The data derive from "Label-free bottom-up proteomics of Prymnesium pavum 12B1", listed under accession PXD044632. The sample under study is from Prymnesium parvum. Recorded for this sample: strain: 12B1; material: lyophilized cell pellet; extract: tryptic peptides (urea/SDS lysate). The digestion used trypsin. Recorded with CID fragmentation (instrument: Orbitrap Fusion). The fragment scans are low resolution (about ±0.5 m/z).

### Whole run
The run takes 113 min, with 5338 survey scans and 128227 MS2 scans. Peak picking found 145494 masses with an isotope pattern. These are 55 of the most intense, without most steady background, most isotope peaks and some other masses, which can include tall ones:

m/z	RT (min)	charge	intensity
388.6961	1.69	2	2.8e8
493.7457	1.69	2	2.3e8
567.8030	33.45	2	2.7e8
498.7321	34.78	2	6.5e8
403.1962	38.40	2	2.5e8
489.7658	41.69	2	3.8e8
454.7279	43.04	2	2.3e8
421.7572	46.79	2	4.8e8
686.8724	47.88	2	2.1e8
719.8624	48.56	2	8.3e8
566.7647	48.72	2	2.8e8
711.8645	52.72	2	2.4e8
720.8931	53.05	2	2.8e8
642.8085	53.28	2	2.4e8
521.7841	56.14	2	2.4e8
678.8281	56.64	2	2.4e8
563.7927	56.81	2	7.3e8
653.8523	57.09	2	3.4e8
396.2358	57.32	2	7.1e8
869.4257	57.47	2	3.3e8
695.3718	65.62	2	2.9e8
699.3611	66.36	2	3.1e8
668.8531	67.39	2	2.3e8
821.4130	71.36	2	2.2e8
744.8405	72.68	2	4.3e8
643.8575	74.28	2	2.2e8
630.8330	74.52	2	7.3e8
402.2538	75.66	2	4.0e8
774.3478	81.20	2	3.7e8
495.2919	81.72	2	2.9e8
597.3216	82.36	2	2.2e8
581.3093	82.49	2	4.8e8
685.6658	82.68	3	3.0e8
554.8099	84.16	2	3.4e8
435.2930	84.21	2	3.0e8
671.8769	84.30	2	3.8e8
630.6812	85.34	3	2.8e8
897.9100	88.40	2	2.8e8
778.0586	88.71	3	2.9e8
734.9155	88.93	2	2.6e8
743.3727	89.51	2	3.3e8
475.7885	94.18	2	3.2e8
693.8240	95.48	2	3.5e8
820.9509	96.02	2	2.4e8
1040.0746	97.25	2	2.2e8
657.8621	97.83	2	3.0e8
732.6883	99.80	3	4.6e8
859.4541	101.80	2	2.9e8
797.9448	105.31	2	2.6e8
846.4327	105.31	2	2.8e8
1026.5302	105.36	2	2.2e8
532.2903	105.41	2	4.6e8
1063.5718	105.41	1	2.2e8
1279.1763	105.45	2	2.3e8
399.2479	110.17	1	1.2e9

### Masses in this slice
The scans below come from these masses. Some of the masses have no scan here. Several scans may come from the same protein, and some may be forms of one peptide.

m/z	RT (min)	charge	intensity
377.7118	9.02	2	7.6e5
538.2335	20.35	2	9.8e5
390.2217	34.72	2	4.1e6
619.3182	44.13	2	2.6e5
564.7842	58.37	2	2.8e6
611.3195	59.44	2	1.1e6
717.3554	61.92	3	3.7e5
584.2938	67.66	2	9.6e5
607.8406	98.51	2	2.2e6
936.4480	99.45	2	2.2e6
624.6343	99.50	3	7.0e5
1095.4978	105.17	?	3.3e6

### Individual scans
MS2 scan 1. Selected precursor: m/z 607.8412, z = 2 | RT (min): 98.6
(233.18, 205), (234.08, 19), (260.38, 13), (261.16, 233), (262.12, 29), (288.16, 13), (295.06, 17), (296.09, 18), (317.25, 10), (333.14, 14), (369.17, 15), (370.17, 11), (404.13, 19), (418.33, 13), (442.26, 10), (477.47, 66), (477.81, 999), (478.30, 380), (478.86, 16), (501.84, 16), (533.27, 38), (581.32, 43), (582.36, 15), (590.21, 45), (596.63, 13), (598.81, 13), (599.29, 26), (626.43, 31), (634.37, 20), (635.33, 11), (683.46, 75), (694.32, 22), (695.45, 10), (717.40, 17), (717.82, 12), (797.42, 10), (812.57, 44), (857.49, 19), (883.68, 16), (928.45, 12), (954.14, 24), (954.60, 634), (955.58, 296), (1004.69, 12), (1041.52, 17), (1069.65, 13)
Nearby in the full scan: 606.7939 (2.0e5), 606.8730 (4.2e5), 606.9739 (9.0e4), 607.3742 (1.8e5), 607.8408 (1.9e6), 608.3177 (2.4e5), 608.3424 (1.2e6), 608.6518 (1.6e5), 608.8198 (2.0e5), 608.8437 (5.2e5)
Sequence: FLPYLYTGLK
Certainty: secure, 99%
Fragment ions: 581.32 -> y(5) | 694.32 -> y(6) | 954.60 -> y(8) | 477.81 -> y(8)^2 | 261.16 -> b(2) | 634.37 -> b(5) | 233.18 -> a(2) | 582.36 -> y(5) M+1 | 635.33 -> b(5) M+1 | 695.45 -> y(6) M+1

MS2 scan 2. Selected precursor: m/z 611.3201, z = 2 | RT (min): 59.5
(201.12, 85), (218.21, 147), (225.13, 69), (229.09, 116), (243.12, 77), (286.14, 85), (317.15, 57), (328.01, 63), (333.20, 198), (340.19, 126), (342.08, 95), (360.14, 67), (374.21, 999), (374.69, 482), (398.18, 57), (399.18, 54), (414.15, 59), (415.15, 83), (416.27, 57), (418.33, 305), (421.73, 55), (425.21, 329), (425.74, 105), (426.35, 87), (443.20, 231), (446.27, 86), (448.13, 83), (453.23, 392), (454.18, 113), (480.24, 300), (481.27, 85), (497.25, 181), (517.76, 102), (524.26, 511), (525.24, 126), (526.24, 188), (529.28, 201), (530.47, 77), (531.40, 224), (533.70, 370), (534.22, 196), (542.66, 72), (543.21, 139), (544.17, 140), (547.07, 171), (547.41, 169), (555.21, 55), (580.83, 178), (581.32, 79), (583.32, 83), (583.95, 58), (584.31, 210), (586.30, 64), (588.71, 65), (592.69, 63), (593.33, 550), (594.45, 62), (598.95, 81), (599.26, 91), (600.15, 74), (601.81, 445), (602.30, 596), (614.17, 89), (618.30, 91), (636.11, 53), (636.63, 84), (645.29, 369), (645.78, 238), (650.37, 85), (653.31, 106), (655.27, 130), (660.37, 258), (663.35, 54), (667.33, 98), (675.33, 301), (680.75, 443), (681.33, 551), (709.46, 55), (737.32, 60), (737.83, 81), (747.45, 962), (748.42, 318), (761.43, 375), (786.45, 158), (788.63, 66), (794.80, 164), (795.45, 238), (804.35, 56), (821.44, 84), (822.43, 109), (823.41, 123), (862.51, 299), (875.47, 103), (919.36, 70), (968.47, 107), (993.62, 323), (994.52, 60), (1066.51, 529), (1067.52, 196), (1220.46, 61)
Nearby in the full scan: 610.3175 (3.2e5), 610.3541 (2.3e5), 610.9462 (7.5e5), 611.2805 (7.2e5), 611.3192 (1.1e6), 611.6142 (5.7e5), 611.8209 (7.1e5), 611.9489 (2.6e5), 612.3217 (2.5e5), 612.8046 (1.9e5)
Sequence: EVMTTELTVAK
Certainty: secure, 99%
Fragment ions: 218.21 -> y(2) | 317.15 -> y(3) | 418.33 -> y(4) | 531.40 -> y(5) | 660.37 -> y(6) | 761.43 -> y(7) | 862.51 -> y(8) | 993.62 -> y(9) | 497.25 -> y(9)^2 | 547.07 -> y(10)^2 | 229.09 -> b(2) | 360.14 -> b(3) | 804.35 -> b(7) | 342.08 -> b(3)-H2O | 443.20 -> b(4)-H2O | 544.17 -> b(5)-H2O | 786.45 -> b(7)-H2O | 663.35 -> a(6) | 201.12 -> a(2) or y(2)-NH3 | 602.30 -> parent-H2O^2 | 994.52 -> y(9) M+1

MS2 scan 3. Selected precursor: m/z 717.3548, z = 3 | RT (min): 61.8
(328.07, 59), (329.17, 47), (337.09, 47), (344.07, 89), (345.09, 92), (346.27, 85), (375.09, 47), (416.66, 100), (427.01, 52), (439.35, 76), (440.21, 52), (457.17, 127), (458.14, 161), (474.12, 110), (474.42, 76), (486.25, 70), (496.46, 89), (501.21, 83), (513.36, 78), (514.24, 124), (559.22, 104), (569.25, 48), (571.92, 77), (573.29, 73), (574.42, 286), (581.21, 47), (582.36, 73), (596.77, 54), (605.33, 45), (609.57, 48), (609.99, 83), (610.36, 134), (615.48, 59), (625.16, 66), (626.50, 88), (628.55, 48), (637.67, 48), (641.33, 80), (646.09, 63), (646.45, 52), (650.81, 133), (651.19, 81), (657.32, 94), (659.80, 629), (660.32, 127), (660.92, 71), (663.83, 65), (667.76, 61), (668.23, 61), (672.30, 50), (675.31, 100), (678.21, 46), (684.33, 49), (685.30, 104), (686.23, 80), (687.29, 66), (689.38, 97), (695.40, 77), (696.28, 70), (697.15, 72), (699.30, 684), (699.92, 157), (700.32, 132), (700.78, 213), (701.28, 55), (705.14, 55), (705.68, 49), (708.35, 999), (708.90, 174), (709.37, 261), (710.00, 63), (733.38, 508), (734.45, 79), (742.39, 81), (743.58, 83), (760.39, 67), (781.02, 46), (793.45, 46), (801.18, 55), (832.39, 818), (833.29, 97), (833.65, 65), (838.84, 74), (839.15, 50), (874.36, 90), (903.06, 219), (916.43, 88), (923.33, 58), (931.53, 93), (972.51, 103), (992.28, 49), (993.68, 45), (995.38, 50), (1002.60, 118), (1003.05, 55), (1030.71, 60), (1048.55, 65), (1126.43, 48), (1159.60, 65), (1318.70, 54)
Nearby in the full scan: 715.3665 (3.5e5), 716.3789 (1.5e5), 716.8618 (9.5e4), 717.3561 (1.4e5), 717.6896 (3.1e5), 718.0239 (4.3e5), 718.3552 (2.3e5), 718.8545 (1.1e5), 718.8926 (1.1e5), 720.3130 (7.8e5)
Sequence: ENHPSVEVVGGNVVC(+57.02)VQQAK
Certainty: secure, 99%
Fragment ions: 474.12 -> y(4) | 573.29 -> y(5) | 733.38 -> y(6) | 832.39 -> y(7) | 416.66 -> y(7)^2 | 931.53 -> y(8) | 1159.60 -> y(11) | 496.46 -> b(9)^2 | 1048.55 -> b(10) | 610.36 -> b(12)^2 | 1318.70 -> b(13) | 659.80 -> b(13)^2 | 838.84 -> b(16)^2 | 903.06 -> b(17)^2 | 457.17 -> y(4)-NH3 | 874.36 -> b(8)-H2O | 650.81 -> b(13)-H2O^2 | 734.45 -> y(6) M+1 | 833.29 -> y(7) M+1

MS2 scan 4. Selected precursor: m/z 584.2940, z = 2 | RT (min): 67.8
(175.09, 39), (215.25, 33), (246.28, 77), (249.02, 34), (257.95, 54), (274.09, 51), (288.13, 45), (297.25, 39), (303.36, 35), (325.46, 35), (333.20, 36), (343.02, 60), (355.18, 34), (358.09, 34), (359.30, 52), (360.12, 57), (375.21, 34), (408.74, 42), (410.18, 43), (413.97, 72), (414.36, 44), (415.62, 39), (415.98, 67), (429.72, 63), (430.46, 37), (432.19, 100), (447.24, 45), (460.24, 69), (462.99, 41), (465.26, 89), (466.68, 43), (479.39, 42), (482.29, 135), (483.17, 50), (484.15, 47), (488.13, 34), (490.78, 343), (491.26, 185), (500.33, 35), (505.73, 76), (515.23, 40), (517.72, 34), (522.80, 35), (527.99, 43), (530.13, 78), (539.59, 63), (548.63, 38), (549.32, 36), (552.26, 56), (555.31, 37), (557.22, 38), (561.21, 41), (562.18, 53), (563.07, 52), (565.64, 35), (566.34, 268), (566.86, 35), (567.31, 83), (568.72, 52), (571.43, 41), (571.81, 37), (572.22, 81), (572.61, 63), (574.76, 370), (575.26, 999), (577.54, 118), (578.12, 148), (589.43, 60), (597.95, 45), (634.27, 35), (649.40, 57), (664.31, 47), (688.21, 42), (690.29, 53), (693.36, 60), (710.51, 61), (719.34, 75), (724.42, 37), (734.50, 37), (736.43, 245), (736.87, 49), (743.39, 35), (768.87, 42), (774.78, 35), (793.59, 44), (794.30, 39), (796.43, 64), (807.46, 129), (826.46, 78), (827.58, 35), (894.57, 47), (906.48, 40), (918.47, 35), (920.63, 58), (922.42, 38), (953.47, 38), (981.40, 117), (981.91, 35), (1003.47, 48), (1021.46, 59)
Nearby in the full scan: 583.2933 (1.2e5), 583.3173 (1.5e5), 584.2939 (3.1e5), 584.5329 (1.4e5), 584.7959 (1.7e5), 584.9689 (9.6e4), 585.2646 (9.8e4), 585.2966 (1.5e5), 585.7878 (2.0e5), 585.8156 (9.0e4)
Sequence: ADSSAFETIVK
Certainty: secure, 99%
Fragment ions: 246.28 -> y(2) | 359.30 -> y(3) | 460.24 -> y(4) | 589.43 -> y(5) | 736.43 -> y(6) | 807.46 -> y(7) | 981.40 -> y(9) | 491.26 -> y(9)^2 | 274.09 -> b(3) | 432.19 -> b(5) | 922.42 -> b(9) | 1021.46 -> b(10) | 482.29 -> y(9)-H2O^2 | 561.21 -> b(6)-H2O | 690.29 -> b(7)-H2O | 1003.47 -> b(10)-H2O | 333.20 -> a(4) | 575.26 -> parent-H2O^2

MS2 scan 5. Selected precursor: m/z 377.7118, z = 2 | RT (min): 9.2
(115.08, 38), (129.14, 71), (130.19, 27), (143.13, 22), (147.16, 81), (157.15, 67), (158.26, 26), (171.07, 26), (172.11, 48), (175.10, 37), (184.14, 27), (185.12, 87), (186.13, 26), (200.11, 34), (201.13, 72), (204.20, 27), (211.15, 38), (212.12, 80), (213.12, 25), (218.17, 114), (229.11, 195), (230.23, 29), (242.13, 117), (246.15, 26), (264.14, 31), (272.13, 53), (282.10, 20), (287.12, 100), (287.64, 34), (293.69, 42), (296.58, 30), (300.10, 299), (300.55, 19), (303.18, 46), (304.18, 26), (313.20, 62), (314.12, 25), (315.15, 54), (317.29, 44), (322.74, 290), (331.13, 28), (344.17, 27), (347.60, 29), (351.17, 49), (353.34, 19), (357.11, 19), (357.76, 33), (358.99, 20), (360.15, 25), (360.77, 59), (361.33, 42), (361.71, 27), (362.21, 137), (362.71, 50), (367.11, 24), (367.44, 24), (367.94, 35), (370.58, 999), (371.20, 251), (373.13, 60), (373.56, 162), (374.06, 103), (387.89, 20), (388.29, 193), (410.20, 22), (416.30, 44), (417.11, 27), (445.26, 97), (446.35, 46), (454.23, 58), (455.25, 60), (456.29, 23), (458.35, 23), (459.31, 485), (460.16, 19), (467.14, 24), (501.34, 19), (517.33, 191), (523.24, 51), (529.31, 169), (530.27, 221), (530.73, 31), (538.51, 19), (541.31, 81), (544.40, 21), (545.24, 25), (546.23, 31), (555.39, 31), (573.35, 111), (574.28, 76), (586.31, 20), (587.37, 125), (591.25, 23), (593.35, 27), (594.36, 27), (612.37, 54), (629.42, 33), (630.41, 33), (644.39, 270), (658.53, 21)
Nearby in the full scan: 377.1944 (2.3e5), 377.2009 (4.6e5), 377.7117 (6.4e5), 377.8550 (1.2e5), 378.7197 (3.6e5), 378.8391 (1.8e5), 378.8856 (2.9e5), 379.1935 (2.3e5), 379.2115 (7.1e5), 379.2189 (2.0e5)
Sequence: no confident match

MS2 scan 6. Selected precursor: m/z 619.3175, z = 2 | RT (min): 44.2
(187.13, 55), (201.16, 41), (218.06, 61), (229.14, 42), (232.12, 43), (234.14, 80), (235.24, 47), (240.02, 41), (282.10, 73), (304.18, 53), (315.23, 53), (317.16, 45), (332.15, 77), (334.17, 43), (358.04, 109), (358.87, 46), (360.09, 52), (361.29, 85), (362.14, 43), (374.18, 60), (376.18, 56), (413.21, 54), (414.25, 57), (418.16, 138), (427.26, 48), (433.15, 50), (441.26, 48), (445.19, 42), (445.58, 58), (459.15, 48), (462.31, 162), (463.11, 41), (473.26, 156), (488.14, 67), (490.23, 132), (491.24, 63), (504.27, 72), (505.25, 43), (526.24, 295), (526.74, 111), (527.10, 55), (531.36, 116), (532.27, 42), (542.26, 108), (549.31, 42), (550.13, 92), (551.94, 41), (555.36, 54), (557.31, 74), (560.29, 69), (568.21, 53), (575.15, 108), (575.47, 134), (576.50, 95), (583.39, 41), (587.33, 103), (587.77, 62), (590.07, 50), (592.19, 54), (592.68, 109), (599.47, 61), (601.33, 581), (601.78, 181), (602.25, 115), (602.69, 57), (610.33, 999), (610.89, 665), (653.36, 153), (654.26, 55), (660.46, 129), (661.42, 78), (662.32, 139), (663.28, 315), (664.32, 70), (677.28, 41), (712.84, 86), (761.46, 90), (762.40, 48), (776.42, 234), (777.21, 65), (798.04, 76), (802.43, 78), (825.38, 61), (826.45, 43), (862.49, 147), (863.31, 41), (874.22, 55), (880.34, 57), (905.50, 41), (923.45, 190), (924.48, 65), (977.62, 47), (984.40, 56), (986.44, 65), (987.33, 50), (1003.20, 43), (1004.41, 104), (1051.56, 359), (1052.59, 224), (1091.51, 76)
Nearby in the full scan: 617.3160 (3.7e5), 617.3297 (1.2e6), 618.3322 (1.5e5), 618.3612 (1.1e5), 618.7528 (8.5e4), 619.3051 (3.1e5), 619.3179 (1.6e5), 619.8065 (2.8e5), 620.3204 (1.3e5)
Against scan 2, the neutral mass is about 15.99 Da heavier. Shared peaks include that scan's b(2), y(2), y(3), y(4), y(5), y(6), y(7) and y(8). Shifted by that mass: scan 2's b(3) to 376.18.
Sequence: EVM(+15.99)TTELTVAK
Certainty: secure, 99%
Fragment ions: 218.06 -> y(2) | 317.16 -> y(3) | 418.16 -> y(4) | 531.36 -> y(5) | 660.46 -> y(6) | 761.46 -> y(7) | 862.49 -> y(8) | 229.14 -> b(2) | 376.18 -> b(3) | 358.04 -> b(3)-H2O | 459.15 -> b(4)-H2O | 560.29 -> b(5)-H2O | 802.43 -> b(7)-H2O | 610.33 -> parent-H2O^2 | 532.27 -> y(5) M+1 | 762.40 -> y(7) M+1 | 863.31 -> y(8) M+1

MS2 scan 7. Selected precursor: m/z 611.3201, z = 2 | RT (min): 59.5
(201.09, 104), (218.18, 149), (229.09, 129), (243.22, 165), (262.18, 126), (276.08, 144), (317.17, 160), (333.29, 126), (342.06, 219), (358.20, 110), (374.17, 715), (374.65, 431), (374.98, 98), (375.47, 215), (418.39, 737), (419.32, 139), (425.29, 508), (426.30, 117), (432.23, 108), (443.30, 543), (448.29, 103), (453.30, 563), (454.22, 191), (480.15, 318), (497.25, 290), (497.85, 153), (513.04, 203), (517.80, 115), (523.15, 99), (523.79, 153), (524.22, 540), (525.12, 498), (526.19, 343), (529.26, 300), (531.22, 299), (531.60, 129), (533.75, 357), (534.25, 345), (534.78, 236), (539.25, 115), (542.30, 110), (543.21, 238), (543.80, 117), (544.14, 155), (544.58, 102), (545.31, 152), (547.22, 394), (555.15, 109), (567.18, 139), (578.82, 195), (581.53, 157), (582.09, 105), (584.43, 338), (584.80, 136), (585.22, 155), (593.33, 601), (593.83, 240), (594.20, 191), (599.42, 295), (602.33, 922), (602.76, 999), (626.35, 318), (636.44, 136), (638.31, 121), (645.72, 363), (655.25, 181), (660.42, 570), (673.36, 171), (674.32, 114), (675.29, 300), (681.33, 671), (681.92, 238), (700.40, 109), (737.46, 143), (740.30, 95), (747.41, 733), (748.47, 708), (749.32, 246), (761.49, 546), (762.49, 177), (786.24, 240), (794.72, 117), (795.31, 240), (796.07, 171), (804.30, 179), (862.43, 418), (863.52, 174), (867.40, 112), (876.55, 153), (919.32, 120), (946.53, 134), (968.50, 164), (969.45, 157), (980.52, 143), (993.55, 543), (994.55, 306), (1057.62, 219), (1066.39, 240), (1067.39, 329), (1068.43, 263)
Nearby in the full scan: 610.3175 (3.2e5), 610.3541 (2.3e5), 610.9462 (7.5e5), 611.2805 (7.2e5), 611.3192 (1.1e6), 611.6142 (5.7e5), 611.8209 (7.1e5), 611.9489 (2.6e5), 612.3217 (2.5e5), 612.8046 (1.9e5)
The same precursor as scan 2 and at about the same time. Shared peaks include scan 2's y(2), y(3), y(4), y(6), y(7), y(8), y(9) and y(9)^2.
Sequence: EVMTTELTVAK
Certainty: secure, 99%
Fragment ions: 218.18 -> y(2) | 317.17 -> y(3) | 418.39 -> y(4) | 660.42 -> y(6) | 761.49 -> y(7) | 862.43 -> y(8) | 993.55 -> y(9) | 497.25 -> y(9)^2 | 229.09 -> b(2) | 443.30 -> b(4)-H2O | 673.36 -> b(6)-H2O | 201.09 -> a(2) or y(2)-NH3 | 602.33 -> parent-H2O^2 | 419.32 -> y(4) M+1 | 762.49 -> y(7) M+1 | 863.52 -> y(8) M+1 | 994.55 -> y(9) M+1

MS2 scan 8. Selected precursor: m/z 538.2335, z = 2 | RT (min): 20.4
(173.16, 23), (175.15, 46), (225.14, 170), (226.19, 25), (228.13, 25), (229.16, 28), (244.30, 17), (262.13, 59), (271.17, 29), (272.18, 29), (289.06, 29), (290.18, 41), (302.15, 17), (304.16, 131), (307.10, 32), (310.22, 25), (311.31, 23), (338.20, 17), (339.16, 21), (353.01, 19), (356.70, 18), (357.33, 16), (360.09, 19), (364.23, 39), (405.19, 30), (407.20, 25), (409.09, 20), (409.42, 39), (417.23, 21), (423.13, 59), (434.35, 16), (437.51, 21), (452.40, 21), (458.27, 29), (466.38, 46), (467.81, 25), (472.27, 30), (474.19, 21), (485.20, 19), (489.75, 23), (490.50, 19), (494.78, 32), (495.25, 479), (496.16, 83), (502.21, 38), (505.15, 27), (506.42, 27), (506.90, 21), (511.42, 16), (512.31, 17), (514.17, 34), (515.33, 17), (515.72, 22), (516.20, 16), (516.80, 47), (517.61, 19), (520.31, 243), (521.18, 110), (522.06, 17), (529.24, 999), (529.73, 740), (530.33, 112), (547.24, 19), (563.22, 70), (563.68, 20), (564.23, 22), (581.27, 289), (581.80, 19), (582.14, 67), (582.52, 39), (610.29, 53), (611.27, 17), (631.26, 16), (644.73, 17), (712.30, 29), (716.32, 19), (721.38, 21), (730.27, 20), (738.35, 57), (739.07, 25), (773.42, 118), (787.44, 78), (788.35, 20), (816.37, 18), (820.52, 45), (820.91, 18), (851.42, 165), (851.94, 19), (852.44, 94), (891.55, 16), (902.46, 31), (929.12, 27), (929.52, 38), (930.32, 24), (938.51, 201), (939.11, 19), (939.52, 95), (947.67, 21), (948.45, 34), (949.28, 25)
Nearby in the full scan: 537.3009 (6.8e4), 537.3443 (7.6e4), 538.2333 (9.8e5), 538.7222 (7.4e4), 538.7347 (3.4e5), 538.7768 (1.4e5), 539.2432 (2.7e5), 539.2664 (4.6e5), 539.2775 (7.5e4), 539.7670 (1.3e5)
Sequence: HSLQDMGC(+57.02)K
Certainty: secure, 99%
Fragment ions: 307.10 -> y(2) | 364.23 -> y(3) | 495.25 -> y(4) | 610.29 -> y(5) | 738.35 -> y(6) | 851.42 -> y(7) | 938.51 -> y(8) | 225.14 -> b(2) | 466.38 -> b(4) | 581.27 -> b(5) | 712.30 -> b(6) | 929.52 -> b(8) | 290.18 -> y(2)-NH3 | 563.22 -> b(5)-H2O | 310.22 -> a(3) | 529.24 -> parent-H2O^2 | 496.16 -> y(4) M+1 | 611.27 -> y(5) M+1

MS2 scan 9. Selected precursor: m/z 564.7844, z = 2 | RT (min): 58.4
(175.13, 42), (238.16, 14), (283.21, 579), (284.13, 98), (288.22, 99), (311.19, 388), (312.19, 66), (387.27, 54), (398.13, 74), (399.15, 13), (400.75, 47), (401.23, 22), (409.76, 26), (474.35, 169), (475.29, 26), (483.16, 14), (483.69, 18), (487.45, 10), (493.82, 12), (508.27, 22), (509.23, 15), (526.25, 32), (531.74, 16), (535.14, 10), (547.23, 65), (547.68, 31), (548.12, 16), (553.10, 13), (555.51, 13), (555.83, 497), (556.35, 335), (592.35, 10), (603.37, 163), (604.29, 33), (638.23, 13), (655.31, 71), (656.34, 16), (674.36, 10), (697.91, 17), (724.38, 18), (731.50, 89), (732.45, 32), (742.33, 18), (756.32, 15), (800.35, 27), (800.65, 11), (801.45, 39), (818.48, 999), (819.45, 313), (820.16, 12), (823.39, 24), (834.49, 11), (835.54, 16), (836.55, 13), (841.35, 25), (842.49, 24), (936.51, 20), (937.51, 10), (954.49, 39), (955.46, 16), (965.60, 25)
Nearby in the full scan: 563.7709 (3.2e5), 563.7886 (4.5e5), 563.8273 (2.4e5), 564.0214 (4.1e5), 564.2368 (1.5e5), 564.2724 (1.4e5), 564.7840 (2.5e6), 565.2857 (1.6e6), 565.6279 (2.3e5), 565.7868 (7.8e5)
Sequence: YFSQESVIR
Certainty: secure, 99%
Fragment ions: 175.13 -> y(1) | 288.22 -> y(2) | 387.27 -> y(3) | 474.35 -> y(4) | 603.37 -> y(5) | 731.50 -> y(6) | 818.48 -> y(7) | 409.76 -> y(7)^2 | 965.60 -> y(8) | 311.19 -> b(2) | 398.13 -> b(3) | 526.25 -> b(4) | 655.31 -> b(5) | 841.35 -> b(7) | 954.49 -> b(8) | 801.45 -> y(7)-NH3 | 400.75 -> y(7)-H2O^2 | 508.27 -> b(4)-H2O | 823.39 -> b(7)-H2O | 283.21 -> a(2) | 555.83 -> parent-H2O^2 | 399.15 -> b(3) M+1 | 475.29 -> y(4) M+1 | 604.29 -> y(5) M+1 | 656.34 -> b(5) M+1 | 732.45 -> y(6) M+1 | 819.45 -> y(7) M+1 | 955.46 -> b(8) M+1

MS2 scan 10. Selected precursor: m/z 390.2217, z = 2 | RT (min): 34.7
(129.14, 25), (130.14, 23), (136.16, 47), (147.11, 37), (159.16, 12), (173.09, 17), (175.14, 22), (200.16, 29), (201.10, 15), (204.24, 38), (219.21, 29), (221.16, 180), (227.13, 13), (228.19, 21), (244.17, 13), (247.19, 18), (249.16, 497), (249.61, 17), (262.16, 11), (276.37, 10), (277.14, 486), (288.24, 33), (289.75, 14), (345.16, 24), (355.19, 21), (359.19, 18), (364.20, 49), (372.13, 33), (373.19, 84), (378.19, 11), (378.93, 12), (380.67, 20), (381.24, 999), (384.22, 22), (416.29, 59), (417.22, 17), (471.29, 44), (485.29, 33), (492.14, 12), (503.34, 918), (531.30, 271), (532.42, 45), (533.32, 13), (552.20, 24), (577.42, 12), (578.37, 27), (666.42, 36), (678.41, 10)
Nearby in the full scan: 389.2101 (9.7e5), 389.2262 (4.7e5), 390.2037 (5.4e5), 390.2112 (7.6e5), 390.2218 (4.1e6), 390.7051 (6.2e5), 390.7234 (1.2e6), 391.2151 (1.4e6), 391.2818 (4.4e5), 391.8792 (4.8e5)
Sequence: LYSGALR
Certainty: secure, 98%
Fragment ions: 175.14 -> y(1) | 288.24 -> y(2) | 416.29 -> y(4) | 503.34 -> y(5) | 666.42 -> y(6) | 277.14 -> b(2) | 364.20 -> b(3) | 485.29 -> y(5)-H2O | 249.16 -> a(2) | 381.24 -> parent-H2O^2 | 136.16 -> Y immonium | 417.22 -> y(4) M+1

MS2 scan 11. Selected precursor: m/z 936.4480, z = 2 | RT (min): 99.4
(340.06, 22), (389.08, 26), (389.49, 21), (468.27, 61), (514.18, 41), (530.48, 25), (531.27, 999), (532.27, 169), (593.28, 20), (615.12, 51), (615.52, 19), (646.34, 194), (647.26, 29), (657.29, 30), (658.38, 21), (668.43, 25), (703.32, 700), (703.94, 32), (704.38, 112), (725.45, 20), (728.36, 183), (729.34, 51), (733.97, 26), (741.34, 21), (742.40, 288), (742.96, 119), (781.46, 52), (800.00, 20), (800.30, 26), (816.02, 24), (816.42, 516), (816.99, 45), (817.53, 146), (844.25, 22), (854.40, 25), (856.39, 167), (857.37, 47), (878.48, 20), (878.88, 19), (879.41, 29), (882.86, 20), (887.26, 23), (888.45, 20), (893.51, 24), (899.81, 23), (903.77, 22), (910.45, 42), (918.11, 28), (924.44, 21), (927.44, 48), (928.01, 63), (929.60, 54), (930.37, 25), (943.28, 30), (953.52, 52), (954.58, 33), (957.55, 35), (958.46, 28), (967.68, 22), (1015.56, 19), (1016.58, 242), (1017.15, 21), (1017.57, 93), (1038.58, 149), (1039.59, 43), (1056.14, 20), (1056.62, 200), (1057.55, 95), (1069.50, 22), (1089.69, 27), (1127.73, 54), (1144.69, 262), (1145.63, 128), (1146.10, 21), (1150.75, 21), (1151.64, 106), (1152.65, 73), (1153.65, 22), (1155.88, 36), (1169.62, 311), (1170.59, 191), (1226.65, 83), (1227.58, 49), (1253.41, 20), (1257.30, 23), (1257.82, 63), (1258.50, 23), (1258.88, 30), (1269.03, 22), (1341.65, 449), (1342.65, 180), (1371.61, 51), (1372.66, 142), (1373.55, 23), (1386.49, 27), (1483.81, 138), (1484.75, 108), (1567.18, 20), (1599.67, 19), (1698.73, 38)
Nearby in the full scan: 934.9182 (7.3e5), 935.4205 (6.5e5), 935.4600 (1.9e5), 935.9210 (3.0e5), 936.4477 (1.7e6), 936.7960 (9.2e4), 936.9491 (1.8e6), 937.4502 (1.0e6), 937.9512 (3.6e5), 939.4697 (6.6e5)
Sequence: GEERGVEVAWGGGGEGAVR
Certainty: probable, 90%
Fragment ions: 531.27 -> y(5) | 1016.58 -> y(11) | 856.39 -> b(8) | 1170.59 -> b(11) | 1341.65 -> b(14) | 741.34 -> y(9)-H2O | 742.40 -> y(9)-NH3 | 1226.65 -> y(13)-H2O | 910.45 -> b(9)-NH3 | 532.27 -> y(5) M+1 | 857.37 -> b(8) M+1 | 1342.65 -> b(14) M+1

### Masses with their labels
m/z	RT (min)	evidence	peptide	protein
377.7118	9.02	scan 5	unknown	-
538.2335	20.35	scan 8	HSLQDMGC(+57.02)K	Inosine-5'-monophosphate dehydrogenase (A0AB34KB32)
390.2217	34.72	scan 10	LYSGALR	Inosine-5'-monophosphate dehydrogenase (A0AB34KB32)
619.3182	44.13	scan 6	EVM(+15.99)TTELTVAK	Inosine-5'-monophosphate dehydrogenase (A0AB34KB32)
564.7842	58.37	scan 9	YFSQESVIR	Inosine-5'-monophosphate dehydrogenase (A0AB34KB32)
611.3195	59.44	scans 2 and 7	EVMTTELTVAK	Inosine-5'-monophosphate dehydrogenase (A0AB34KB32)
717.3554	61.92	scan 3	ENHPSVEVVGGNVVC(+57.02)VQQAK	Inosine-5'-monophosphate dehydrogenase (A0AB34KB32)
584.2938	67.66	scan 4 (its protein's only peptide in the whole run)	ADSSAFETIVK	Uncharacterized protein (A0AB34I9B9) (rests on one peptide)
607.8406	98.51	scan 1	FLPYLYTGLK	Inosine-5'-monophosphate dehydrogenase (A0AB34KB32)
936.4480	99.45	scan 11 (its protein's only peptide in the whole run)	GEERGVEVAWGGGGEGAVR	MutL C-terminal dimerisation domain-containing protein (A0AB34IIJ9) (rests on one peptide)
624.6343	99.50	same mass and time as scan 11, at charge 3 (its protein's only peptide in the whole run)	GEERGVEVAWGGGGEGAVR	MutL C-terminal dimerisation domain-containing protein (A0AB34IIJ9) (rests on one peptide)
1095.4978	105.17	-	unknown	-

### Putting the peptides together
- Scans 1, 2, 3, 6, 7, 8, 9 and 10: 6 peptides of Inosine-5'-monophosphate dehydrogenase (AB1Y20_001131, A0AB34KB32). These scans cover residues 194-204, 307-326, 443-451, 469-487 and 496-502 of its 528 residues.